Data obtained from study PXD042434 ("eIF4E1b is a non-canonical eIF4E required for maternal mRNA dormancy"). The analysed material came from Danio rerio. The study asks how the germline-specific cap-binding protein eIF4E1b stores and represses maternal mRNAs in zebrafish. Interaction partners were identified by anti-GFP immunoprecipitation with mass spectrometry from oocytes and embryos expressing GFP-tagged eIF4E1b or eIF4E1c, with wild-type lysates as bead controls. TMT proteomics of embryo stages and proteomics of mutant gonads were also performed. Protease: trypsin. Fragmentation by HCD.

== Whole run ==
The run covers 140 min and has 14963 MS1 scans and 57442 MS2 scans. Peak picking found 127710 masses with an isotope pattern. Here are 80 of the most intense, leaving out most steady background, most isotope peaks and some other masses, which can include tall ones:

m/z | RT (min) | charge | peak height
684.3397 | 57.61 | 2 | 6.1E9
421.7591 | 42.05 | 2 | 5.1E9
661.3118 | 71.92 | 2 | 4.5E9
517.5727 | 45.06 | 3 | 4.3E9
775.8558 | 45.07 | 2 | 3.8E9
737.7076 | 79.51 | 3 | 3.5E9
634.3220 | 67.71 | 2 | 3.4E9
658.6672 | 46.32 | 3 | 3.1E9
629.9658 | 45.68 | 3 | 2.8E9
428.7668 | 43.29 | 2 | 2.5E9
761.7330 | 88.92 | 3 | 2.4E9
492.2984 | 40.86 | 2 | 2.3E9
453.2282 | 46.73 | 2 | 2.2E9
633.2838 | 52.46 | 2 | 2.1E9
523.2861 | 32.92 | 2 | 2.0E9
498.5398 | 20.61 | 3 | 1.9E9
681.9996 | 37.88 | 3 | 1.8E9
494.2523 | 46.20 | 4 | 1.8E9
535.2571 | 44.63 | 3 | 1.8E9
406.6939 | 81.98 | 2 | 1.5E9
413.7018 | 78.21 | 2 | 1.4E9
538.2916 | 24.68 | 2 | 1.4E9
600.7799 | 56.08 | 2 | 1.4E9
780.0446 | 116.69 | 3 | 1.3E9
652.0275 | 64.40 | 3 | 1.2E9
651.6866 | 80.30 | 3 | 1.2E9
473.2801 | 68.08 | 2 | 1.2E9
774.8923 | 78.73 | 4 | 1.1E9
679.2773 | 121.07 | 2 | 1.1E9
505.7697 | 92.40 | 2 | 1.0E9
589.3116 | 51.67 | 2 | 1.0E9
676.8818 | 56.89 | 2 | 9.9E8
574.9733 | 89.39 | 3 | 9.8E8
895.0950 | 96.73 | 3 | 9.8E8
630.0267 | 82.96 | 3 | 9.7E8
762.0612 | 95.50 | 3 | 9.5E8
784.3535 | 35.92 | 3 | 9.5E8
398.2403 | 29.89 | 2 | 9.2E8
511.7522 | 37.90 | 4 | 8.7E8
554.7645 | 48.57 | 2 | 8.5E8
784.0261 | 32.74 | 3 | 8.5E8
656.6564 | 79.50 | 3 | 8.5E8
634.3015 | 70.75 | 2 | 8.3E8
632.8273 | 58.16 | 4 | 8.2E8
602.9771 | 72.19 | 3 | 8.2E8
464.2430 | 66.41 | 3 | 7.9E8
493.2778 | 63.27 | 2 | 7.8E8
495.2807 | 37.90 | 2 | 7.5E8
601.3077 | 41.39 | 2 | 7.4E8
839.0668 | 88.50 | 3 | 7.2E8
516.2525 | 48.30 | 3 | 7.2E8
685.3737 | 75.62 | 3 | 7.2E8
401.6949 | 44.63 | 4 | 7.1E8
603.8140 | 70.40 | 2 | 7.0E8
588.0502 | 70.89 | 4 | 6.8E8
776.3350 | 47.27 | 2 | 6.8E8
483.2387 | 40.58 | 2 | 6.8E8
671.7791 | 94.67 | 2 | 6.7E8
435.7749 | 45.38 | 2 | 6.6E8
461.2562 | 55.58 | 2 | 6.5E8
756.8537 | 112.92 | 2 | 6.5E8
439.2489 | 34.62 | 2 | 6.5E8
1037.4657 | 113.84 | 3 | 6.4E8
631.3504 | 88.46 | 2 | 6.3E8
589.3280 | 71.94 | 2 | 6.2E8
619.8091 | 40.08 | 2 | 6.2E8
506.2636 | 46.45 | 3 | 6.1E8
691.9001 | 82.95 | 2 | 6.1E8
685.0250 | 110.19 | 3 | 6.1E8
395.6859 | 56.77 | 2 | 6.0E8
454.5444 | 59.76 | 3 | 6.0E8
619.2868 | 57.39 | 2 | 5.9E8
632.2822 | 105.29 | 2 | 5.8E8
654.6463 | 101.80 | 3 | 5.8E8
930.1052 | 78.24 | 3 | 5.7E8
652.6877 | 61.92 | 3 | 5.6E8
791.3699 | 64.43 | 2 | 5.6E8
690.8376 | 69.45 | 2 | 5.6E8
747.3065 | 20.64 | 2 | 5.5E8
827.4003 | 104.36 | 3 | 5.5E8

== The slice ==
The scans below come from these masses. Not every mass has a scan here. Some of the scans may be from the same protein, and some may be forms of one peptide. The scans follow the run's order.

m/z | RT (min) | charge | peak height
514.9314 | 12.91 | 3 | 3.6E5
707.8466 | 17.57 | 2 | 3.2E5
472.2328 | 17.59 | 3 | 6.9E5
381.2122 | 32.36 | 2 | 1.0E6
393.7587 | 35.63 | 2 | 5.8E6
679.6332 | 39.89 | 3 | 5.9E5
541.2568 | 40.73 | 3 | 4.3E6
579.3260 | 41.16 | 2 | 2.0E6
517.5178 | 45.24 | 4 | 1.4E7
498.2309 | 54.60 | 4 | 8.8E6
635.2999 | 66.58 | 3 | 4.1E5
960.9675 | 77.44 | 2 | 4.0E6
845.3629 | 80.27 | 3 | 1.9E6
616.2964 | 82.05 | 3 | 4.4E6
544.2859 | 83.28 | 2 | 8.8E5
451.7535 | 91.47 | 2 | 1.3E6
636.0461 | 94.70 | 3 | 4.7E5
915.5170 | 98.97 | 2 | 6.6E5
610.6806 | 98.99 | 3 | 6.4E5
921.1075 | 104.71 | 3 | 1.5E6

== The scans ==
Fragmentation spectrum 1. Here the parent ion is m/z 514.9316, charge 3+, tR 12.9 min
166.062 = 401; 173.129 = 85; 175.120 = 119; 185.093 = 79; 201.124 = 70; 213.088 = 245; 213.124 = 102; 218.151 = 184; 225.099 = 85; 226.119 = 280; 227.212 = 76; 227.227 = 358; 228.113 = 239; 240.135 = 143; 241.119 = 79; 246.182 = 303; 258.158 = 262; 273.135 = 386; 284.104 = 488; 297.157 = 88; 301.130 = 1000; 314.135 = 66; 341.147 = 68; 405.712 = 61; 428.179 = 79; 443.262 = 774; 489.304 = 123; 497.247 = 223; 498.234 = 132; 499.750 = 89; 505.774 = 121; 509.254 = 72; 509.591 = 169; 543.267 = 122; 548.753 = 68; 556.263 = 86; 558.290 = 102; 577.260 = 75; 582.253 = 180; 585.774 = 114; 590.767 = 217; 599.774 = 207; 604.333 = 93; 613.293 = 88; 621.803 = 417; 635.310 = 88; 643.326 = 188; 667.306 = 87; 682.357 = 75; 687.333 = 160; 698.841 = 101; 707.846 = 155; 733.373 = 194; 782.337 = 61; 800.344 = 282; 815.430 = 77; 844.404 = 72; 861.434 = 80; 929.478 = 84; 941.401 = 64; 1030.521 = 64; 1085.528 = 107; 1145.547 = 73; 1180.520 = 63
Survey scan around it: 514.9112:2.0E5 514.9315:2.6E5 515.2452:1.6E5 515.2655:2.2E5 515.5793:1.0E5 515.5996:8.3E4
Peak annotations:
173.129	y3++
240.135	b2-H2O
241.119	b2-NH3
246.182	y2
405.712	b7++
489.304	y5
499.750	y9++
509.254	precursor-NH3+++
543.267	y10++
556.263	b10++
590.767	b11-H2O++
599.774	b11++
604.333	y6
643.326	y12++
682.357	b6
698.841	b13++
707.846	y13++
733.373	y7
844.404	y8-NH3
861.434	y8
1085.528	y10
1180.520	b11-H2O
Candidate sequences: {"KETVSHQEDGSVVK": 0.99}
Likely also present: YHPDTNKEDPQAK [z=3] - y2 218.151, b2 301.130, y4 443.262, y5 558.290, y6 687.333, y7 815.430, y8 929.478, y9 1030.521, y10 1145.547

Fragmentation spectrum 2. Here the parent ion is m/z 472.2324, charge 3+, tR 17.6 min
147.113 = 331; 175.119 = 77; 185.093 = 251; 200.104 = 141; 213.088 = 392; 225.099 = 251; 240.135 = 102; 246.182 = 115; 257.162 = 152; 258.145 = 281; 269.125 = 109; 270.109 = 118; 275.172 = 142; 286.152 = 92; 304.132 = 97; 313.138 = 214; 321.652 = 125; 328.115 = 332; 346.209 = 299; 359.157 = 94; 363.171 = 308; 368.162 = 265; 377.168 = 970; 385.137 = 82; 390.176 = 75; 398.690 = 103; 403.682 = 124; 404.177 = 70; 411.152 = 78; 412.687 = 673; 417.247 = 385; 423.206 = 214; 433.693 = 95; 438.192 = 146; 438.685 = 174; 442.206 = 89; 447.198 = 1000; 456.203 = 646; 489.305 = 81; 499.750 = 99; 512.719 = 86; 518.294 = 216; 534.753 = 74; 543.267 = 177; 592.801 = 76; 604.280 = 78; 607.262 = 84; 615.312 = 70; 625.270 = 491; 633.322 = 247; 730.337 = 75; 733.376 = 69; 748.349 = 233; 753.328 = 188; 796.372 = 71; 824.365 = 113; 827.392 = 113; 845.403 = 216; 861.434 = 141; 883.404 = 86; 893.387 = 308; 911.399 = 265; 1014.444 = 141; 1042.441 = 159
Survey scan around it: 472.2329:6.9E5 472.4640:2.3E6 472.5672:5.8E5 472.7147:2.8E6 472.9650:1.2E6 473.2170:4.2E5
Compared with scan 1, this peptide measures about 128.10 Da lighter. The peaks in common include scan 1's y2, y5, y7, y8, y9++ and y10++.
Peak annotations:
147.113	y1
213.088	b2-H2O
246.182	y2
489.305	y5
499.750	y9++
534.753	y10-NH3++
543.267	y10++
592.801	y11++
733.376	y7
861.434	y8
Candidate sequences: {"ETVSHQEDGSVVK": 0.90}
Likely also present: ERHSDQASMPDDTAAQK [z=4] - y2 275.172, b2 286.152, y3 346.209, y4 417.247, y5 518.294, b5 625.270, y6 633.322, y7 748.349, b6 753.328, b7 824.365, y8 845.403, b8 911.399, b9 1042.441

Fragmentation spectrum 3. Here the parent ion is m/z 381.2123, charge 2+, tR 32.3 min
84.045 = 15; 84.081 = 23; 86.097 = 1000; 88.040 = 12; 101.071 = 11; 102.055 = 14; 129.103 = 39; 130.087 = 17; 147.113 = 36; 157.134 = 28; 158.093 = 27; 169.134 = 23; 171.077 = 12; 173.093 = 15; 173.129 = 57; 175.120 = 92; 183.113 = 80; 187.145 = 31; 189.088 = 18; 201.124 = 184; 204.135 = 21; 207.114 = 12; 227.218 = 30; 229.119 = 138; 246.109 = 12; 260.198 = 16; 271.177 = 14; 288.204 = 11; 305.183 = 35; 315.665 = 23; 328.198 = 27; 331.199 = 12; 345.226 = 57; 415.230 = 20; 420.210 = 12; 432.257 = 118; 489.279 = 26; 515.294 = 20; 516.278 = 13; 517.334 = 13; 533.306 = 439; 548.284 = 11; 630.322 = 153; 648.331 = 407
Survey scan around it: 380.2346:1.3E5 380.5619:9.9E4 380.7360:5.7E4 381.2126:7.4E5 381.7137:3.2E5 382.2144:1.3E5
Peak annotations:
86.097	L/I immonium
88.040	D immonium
158.093	y1-NH3
171.077	internal TS-H2O
175.120	y1
189.088	internal TS
201.124	a2
229.119	b2
246.109	internal TSG
271.177	y2-NH3
288.204	y2
315.665	y6-H2O++
328.198	y3-NH3
345.226	y3
415.230	y4-NH3
432.257	y4
515.294	y5-H2O
516.278	y5-NH3
533.306	y5
630.322	y6-H2O
648.331	y6
Candidate sequences: {"LDTSGLR": 0.99}

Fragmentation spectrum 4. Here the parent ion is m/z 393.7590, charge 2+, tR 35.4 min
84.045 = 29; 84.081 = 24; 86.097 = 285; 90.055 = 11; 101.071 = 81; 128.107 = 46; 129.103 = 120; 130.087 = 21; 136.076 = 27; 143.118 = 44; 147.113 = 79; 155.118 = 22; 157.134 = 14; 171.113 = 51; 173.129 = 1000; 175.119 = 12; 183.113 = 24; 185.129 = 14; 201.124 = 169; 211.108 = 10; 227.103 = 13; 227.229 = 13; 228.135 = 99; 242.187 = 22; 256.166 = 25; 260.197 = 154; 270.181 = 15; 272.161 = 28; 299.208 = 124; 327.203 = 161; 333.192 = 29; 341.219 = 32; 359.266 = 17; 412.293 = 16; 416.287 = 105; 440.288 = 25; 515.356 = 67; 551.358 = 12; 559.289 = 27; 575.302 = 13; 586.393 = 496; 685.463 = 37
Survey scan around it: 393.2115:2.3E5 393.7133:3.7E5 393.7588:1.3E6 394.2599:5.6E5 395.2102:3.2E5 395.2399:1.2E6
Peak annotations:
84.045	Q-NH3 immonium
84.081	K-NH3 immonium
86.097	L/I immonium
101.071	Q immonium
129.103	y1-H2O
130.087	y1-NH3
147.113	y1
173.129	a2
183.113	b2-H2O
201.124	b2
228.135	internal VQ
242.187	y2-H2O
260.197	y2
327.203	internal VVQ
341.219	internal QVL
359.266	y3
440.288	internal VQVL
586.393	y5
685.463	y6
Candidate sequences: {"TVVQVLK": 0.80}

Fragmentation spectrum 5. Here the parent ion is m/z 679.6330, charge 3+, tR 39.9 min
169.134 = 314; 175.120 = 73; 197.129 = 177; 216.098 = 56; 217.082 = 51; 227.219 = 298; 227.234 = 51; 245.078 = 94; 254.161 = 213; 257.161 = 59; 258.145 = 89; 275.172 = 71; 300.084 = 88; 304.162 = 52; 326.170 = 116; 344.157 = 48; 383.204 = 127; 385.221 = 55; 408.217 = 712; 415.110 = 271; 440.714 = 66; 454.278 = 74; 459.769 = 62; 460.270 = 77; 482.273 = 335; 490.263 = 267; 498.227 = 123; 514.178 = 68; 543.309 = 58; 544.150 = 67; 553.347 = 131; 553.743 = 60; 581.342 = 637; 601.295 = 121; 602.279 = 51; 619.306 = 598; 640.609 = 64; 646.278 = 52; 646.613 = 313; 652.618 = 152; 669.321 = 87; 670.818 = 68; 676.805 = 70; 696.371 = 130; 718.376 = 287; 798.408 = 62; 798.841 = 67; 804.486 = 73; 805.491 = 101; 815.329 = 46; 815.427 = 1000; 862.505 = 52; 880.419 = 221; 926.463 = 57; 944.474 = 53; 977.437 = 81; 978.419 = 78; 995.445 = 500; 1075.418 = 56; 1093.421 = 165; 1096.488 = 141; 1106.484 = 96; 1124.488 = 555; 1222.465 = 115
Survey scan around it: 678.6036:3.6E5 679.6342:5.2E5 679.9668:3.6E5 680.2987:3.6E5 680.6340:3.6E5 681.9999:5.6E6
Peak annotations:
169.134	internal PV-CO
197.129	internal PV
216.098	internal SQ
217.082	internal ES
245.078	internal DE
254.161	b2
257.161	y2-H2O
258.145	y2-NH3
275.172	y2
326.170	internal PEV
344.157	internal SQQ
383.204	b3
385.221	y3-H2O
408.217	y7++
440.714	b8-H3PO4++
454.278	a4
482.273	b4
490.263	y4
498.227	b9-H3PO4++
553.347	a5
581.342	b5
601.295	y5-H2O
602.279	y5-NH3
619.306	y5
669.321	internal PVESQQ
696.371	b6
718.376	y6
798.408	y7-NH3
815.427	y7
880.419	b8-H3PO4
926.463	y8-H2O
944.474	y8
995.445	b9-H3PO4
1075.418	b9-H2O
1093.421	b9
1124.488	b10-H3PO4
1222.465	b10
Candidate sequences: {"RPEVVDS(ph)DDEPVESQQK": 0.99}

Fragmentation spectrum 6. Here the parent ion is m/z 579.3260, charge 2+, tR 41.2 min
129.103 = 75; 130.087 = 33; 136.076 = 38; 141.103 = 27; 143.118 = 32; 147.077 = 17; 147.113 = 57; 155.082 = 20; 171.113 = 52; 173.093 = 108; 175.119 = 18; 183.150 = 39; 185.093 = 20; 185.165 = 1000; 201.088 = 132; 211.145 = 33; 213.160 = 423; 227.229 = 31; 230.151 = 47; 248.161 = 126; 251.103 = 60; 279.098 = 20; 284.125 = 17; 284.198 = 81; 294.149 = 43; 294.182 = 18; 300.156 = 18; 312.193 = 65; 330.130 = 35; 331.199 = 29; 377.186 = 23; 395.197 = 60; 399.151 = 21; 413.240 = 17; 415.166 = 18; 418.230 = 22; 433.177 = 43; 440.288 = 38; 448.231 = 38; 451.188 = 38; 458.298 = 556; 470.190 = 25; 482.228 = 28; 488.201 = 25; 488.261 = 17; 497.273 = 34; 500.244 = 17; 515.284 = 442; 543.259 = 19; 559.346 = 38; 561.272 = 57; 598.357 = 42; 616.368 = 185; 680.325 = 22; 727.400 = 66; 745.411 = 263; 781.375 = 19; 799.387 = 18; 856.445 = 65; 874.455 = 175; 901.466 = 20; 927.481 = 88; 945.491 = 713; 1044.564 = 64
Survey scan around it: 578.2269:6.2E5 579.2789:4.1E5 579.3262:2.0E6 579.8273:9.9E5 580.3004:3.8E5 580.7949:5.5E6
Peak annotations:
129.103	y1-H2O
130.087	y1-NH3
143.118	internal VA-CO
147.113	y1
171.113	internal VA
173.093	internal AE-CO
183.150	internal PL-CO
185.165	a2
201.088	internal AE
211.145	internal PL
213.160	b2
230.151	y2-H2O
248.161	y2
284.198	b3
294.182	internal TPL-H2O
300.156	internal VAE
312.193	internal TPL
330.130	internal AEE
413.240	b4
440.288	y4-H2O
458.298	y4
559.346	y5
598.357	y6-H2O
616.368	y6
727.400	y7-H2O
745.411	y7
856.445	y8-H2O
874.455	y8
927.481	y9-H2O
945.491	y9
1044.564	y10
Candidate sequences: {"LVAEEGTPLTK": 0.99}

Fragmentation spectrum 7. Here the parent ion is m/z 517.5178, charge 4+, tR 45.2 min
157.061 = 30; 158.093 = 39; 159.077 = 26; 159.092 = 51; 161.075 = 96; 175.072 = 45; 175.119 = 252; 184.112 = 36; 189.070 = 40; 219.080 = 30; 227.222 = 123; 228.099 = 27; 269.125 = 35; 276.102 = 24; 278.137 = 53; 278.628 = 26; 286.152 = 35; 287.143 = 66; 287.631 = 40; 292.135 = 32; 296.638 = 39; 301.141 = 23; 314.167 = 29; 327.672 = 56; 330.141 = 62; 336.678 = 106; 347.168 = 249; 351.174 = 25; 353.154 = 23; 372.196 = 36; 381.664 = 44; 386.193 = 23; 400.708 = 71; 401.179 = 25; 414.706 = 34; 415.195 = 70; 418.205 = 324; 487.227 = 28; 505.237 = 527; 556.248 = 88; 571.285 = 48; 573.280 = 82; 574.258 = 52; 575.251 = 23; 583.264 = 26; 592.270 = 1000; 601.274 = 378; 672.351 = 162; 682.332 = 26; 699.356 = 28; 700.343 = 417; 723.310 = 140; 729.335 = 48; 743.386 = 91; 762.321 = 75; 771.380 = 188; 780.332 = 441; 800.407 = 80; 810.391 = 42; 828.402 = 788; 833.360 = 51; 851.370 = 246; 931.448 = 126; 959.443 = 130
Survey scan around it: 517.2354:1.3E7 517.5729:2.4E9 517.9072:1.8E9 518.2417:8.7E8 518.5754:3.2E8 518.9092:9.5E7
Peak annotations: -
Candidate sequences: no reliable match

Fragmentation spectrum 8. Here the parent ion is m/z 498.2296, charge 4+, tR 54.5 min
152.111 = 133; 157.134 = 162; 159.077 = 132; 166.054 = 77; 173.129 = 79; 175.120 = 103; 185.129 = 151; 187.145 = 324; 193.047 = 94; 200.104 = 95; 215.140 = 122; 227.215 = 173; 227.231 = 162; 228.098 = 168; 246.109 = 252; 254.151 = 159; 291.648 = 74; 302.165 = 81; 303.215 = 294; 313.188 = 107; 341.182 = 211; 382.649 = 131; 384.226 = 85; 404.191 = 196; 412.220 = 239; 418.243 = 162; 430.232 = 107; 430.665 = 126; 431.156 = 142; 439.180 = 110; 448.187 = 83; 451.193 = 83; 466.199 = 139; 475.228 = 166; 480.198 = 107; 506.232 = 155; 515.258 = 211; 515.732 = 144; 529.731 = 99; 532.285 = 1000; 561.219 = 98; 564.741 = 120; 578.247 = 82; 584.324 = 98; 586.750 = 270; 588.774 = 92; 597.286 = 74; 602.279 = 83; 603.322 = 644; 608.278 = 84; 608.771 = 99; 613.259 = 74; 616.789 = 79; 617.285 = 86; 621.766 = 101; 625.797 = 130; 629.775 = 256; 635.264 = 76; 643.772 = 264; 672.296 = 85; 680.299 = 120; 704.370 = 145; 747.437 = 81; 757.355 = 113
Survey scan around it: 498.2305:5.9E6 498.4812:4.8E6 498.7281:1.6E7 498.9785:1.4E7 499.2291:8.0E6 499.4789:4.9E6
Peak annotations: -
Candidate sequences: no peptide assigned

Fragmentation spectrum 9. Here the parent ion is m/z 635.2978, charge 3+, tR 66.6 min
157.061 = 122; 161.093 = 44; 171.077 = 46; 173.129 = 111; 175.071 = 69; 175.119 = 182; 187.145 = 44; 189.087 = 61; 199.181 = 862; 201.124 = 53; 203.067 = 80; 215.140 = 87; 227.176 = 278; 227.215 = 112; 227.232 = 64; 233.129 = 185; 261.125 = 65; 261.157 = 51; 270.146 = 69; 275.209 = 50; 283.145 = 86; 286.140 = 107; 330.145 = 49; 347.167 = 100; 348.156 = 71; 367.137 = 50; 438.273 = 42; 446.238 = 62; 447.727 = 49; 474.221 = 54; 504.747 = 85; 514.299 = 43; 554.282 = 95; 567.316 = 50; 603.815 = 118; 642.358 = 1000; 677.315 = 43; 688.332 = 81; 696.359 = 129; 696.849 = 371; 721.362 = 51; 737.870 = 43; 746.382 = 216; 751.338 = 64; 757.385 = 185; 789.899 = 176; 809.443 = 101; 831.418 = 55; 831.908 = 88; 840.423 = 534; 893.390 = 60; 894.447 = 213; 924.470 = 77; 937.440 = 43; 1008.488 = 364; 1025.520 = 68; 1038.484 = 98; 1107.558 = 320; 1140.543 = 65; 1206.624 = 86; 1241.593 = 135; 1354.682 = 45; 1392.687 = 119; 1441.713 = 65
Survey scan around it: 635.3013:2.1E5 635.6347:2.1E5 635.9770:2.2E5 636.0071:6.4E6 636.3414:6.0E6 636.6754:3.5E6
Peak annotations:
175.071	a2
203.067	b2
275.209	y2
438.273	y3
504.747	y8-NH3++
567.316	y4
696.359	y5
721.362	y12++
809.443	y6
924.470	y7
1008.488	y8-NH3
1025.520	y8
1140.543	y9
1241.593	y10
1354.682	y11
1441.713	y12
Candidate sequences: {"SDPYSLTDTDIEEYKK": 0.99}
Likely also present: LITSVGEVVNHDPVVGDR [z=3] - y1 175.119, b2 227.176, y3 347.167, y4 446.238, y6 642.358, y7 757.385, y8 894.447, y10 1107.558, y11 1206.624, y13 1392.687

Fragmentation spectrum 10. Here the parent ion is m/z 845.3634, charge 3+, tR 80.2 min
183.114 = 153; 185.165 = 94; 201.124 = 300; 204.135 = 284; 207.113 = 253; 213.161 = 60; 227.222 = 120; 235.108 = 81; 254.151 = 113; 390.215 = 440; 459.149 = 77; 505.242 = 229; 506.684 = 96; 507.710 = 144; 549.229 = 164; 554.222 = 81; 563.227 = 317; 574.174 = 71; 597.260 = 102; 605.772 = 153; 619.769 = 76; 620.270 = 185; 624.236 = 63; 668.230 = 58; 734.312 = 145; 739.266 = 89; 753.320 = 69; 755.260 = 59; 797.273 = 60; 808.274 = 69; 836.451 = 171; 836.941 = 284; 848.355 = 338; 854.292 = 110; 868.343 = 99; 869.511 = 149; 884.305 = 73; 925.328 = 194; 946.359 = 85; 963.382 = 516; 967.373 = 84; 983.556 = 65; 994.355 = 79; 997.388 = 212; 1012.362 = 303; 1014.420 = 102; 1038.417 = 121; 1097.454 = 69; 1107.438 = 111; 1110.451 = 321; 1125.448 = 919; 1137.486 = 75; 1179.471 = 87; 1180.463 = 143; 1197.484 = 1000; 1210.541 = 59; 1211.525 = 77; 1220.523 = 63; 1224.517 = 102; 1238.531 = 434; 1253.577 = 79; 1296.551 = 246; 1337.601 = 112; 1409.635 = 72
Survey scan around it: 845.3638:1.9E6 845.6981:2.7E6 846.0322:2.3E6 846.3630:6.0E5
Peak annotations:
183.114	b2-H2O
185.165	internal LV-CO
201.124	b2
204.135	y2
207.113	internal SF-CO
213.161	internal LV
235.108	internal SF
254.151	b3-H2O
390.215	y3
459.149	internal DNND
505.242	y4
554.222	b11-H2O++
563.227	b11++
619.769	b12++
620.270	y5
734.312	y6
753.320	b8
848.355	y7
868.343	b9
946.359	y8-NH3
963.382	y8
997.388	b10
1097.454	a11
1107.438	b11-H2O
1110.451	y9
1125.448	b11
1179.471	y10-H2O
1180.463	y10-NH3
1197.484	y10
1210.541	a12
1220.523	b12-H2O
1238.531	b12
1296.551	y11
1337.601	b13
1409.635	y12
Candidate sequences: {"LSADDGGHDEQLVSFDNNDDWGK": 0.99}

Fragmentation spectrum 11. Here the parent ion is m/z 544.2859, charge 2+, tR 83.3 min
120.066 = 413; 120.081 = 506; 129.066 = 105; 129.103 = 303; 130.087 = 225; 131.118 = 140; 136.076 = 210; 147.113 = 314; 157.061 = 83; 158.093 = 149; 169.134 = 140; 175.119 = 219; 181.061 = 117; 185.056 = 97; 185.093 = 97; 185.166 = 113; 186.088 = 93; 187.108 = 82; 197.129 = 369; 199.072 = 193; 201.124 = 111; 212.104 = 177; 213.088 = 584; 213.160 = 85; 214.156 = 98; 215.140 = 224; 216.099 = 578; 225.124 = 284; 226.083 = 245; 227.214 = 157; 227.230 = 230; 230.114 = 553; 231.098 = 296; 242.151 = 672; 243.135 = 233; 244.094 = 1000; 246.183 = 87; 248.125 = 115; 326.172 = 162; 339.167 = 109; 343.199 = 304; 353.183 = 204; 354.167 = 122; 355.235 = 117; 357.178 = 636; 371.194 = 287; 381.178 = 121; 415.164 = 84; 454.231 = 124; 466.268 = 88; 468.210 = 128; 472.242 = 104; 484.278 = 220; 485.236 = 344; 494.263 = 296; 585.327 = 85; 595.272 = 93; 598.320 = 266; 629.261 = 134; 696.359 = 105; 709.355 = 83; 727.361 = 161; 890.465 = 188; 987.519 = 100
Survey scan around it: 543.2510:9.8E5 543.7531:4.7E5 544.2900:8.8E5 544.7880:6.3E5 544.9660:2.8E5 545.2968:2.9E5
Peak annotations: -
Candidate sequences: none found

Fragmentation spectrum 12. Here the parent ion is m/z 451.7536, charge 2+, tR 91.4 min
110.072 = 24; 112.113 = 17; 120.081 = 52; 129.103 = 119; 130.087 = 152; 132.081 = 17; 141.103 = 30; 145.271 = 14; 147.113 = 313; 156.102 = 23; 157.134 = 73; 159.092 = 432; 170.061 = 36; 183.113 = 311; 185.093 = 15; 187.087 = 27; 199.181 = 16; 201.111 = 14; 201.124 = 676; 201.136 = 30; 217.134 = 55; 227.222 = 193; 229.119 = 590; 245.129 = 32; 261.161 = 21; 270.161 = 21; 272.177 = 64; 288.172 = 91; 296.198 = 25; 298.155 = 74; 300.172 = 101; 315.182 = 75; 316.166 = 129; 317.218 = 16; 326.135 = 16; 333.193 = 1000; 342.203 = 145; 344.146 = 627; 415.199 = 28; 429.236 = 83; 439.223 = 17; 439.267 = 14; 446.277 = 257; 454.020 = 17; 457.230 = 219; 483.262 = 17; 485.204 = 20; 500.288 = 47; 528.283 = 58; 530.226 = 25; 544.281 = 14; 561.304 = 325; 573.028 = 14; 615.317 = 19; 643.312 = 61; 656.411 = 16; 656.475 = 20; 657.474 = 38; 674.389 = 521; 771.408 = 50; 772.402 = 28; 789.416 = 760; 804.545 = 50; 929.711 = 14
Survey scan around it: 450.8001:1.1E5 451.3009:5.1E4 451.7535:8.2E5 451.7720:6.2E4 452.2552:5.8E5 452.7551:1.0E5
Peak annotations:
129.103	y1-H2O
130.087	y1-NH3
147.113	y1
159.092	W immonium
201.124	a2
229.119	b2
272.177	internal IW-CO
300.172	internal IW
315.182	y2-H2O
316.166	y2-NH3
333.193	y2
342.203	b3
344.146	internal DLD
415.199	internal DIW
429.236	a4
439.223	b4-H2O
446.277	y3
457.230	b4
528.283	internal LDIW
544.281	y4-NH3
561.304	y4
674.389	y5
771.408	y6-H2O
789.416	y6
Candidate sequences: {"LDLDIWK": 0.99}

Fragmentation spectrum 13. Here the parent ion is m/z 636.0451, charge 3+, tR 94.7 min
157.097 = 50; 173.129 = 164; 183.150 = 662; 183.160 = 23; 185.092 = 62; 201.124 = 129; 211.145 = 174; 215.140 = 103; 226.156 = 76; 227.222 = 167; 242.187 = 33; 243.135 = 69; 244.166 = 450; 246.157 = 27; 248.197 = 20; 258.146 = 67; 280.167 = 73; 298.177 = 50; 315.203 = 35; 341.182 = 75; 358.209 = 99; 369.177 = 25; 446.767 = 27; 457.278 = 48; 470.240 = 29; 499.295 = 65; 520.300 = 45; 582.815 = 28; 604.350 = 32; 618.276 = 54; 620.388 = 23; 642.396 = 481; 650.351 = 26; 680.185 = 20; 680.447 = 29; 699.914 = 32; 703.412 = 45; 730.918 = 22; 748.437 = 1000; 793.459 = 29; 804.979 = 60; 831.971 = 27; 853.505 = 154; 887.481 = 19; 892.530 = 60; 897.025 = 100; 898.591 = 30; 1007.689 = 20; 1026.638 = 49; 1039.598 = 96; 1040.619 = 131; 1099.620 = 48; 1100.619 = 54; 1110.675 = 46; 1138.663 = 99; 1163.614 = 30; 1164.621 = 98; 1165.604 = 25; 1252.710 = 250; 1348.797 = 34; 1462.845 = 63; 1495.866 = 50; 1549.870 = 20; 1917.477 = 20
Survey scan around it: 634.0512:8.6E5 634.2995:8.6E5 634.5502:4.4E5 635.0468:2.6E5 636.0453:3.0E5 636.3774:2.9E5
Peak annotations:
157.097	internal SP-CO
173.129	a2
183.150	internal PI-CO
185.092	internal SP
201.124	b2
211.145	internal PI
226.156	y2-H2O
244.166	y2
280.167	b3-H2O
298.177	b3
341.182	y3-NH3
358.209	y3
457.278	y4
470.240	internal PDTR
604.350	y5
642.396	y11++
699.914	y12++
703.412	y6
748.437	y13++
804.979	y14++
853.505	y15++
897.025	y16++
1026.638	y9
1495.866	y13
Candidate sequences: {"ISPIPDTRPLLVFVNPK": 0.99}

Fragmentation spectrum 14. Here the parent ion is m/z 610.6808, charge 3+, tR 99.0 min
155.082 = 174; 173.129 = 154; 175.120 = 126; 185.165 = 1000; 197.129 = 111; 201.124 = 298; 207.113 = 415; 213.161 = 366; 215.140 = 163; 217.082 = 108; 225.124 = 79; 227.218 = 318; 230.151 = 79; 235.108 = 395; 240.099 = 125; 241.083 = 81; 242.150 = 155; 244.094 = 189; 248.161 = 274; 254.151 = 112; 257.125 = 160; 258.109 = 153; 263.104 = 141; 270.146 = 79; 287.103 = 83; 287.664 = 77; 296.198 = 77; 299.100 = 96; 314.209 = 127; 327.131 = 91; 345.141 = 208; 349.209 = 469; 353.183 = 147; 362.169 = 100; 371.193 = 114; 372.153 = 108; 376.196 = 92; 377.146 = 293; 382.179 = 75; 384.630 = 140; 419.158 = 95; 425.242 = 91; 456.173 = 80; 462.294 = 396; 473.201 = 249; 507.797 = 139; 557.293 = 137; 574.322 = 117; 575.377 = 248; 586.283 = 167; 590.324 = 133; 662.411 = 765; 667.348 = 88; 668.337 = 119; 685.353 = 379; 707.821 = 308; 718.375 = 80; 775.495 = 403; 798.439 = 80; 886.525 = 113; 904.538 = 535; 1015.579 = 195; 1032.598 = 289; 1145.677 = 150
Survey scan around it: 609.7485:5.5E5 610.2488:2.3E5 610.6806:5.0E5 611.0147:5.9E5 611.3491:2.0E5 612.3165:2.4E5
Peak annotations:
173.129	internal LS-CO
185.165	a2
197.129	internal IT-H2O
201.124	internal LS
213.161	b2
215.140	internal IT
217.082	internal TD
230.151	y2-H2O
240.099	internal QE-H2O
242.150	internal QL
244.094	internal DQ
248.161	y2
257.125	internal QQ
258.109	internal QE
296.198	b3-H2O
314.209	b3
327.131	internal TDQ-H2O
345.141	internal TDQ
349.209	y3
353.183	internal LQE-H2O
371.193	internal LQE
372.153	internal DQQ
462.294	y4
473.201	internal TDQQ
507.797	y9-H2O++
557.293	b5
575.377	y5
662.411	y6
667.348	b6-H2O
685.353	b6
775.495	y7
798.439	b7
886.525	y8-H2O
904.538	y8
1015.579	y9-NH3
1032.598	y9
1145.677	y10
Candidate sequences: {"VITDQQLQELSILTTK": 0.99}

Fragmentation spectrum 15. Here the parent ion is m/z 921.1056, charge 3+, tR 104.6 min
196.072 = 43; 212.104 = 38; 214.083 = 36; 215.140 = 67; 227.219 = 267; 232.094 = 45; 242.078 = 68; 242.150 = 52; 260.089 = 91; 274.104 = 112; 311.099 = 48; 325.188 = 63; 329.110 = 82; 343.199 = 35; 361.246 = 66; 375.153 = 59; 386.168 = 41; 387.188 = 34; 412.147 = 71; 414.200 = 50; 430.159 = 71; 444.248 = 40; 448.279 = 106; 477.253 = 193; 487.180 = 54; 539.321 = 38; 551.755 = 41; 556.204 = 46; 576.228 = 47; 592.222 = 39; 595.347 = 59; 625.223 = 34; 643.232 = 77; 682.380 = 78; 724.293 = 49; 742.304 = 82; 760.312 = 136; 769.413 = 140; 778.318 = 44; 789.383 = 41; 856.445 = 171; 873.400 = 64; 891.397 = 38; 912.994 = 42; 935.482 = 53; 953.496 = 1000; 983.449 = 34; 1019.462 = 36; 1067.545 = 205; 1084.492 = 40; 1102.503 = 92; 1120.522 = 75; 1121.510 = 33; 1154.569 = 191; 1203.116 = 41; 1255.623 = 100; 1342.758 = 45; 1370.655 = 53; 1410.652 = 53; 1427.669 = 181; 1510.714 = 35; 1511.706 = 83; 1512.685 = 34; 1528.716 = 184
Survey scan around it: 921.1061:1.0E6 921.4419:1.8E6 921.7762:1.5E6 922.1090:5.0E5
Peak annotations:
212.104	internal NP
215.140	internal TL
232.094	a3
242.078	b3-H2O
242.150	internal LQ
260.089	b3
274.104	internal TGD
325.188	internal LQT-H2O
329.110	b4-H2O
343.199	internal LQT
361.246	y3
375.153	internal TGDT
386.168	internal SNPS
387.188	internal LTGD
430.159	b5-H2O
444.248	internal QTLT
448.279	y4
477.253	y9++
487.180	b6-H2O
592.222	b7
595.347	y5
682.380	y6
760.312	b9-H2O
769.413	y7
778.318	b9
856.445	y8
873.400	b10-H2O
935.482	y9-H2O
953.496	y9
1019.462	b11
1067.545	y10
1102.503	b12-H2O
1120.522	b12
1154.569	y11
1255.623	y12
1370.655	y13
1410.652	y14-NH3
1427.669	y14
1510.714	y15-H2O
1511.706	y15-NH3
1528.716	y15
Candidate sequences: {"DGSSTGSSVLQTLTGDTSNPSSSFSTLK": 0.99}

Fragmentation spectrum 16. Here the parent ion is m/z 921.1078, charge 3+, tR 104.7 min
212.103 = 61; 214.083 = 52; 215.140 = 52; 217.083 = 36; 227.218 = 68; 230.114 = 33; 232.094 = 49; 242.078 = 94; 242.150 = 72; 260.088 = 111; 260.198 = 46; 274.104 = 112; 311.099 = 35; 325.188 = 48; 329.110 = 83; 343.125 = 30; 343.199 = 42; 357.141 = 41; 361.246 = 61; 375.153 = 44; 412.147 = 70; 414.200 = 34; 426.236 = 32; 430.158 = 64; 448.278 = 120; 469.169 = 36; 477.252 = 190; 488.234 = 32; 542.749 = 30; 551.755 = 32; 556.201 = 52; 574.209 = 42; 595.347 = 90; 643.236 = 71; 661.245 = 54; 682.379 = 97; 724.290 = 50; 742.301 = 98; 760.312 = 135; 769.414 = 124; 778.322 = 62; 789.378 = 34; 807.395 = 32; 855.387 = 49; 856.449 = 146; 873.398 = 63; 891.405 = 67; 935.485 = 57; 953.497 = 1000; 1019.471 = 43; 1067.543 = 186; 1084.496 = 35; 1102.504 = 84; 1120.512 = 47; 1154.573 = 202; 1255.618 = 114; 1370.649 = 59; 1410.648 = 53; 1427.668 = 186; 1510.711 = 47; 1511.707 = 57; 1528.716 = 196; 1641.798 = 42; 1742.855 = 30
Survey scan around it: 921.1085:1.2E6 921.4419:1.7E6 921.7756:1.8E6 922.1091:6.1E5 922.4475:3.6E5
Same precursor as scan 15 and at about the same time. Shared peaks include scan 15's y9, y9++, y10, y11, y12, y13, y14 and y15.
Peak annotations:
212.103	internal NP
215.140	internal TL
217.083	internal DT
230.114	internal QT
232.094	a3
242.078	b3-H2O
242.150	internal LQ
260.088	b3
260.198	y2
274.104	internal TGD
325.188	internal LQT-H2O
329.110	b4-H2O
343.199	internal LQT
361.246	y3
375.153	internal TGDT
430.158	b5-H2O
448.278	y4
477.252	y9++
574.209	b7-H2O
595.347	y5
661.245	b8-H2O
682.379	y6
760.312	b9-H2O
769.414	y7
778.322	b9
856.449	y8
873.398	b10-H2O
891.405	b10
935.485	y9-H2O
953.497	y9
1019.471	b11
1067.543	y10
1102.504	b12-H2O
1120.512	b12
1154.573	y11
1255.618	y12
1370.649	y13
1410.648	y14-NH3
1427.668	y14
1510.711	y15-H2O
1511.707	y15-H2O isotope
1528.716	y15
1641.798	y16
1742.855	y17
Candidate sequences: {"DGSSTGSSVLQTLTGDTSNPSSSFSTLK": 0.99}

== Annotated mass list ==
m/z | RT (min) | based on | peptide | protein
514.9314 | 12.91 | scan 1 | KETVSHQEDGSVVK | pold3
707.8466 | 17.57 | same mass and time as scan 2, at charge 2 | ETVSHQEDGSVVK | pold3
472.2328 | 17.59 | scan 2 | ETVSHQEDGSVVK | pold3
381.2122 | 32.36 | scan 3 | LDTSGLR | stx12
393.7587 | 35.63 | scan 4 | TVVQVLK (uncertain) | mgaa, if the peptide is right
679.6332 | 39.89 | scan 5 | RPEVVDS(ph)DDEPVESQQK | pold3
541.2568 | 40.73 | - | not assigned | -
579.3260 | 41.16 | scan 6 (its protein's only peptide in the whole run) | LVAEEGTPLTK | noc2l (rests on one peptide)
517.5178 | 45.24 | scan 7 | not assigned | -
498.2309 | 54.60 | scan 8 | not assigned | -
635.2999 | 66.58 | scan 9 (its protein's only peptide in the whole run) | SDPYSLTDTDIEEYKK | helz2b (rests on one peptide)
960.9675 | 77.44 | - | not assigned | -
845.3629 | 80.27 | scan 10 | LSADDGGHDEQLVSFDNNDDWGK | stx12
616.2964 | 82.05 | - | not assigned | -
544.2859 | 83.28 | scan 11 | not assigned | -
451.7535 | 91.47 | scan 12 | LDLDIWK | trmt10c
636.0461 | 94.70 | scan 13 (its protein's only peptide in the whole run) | ISPIPDTRPLLVFVNPK | dgkaa (rests on one peptide)
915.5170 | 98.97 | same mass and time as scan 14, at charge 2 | VITDQQLQELSILTTK | trmt10c
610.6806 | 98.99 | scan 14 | VITDQQLQELSILTTK | trmt10c
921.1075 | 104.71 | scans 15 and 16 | DGSSTGSSVLQTLTGDTSNPSSSFSTLK | a variant or close relative of si:dkey-172k15.19

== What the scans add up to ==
- Scans 1, 2 and 5: 3 peptides of DNA polymerase delta subunit 3 (pold3, A0A8M1N920). These scans cover residues 302-318 and 356-369 of its 457 residues.
- Scans 3 and 10: 2 peptides of Syntaxin-12 isoform X1 (stx12, A0AC58HY10). These scans cover residues 47-53 and 134-156 of its 267 residues.
- Scans 12 and 14: 2 peptides of tRNA methyltransferase 10 homolog C (trmt10c, B8JM40). These scans cover residues 42-48 and 93-108 of its 403 residues.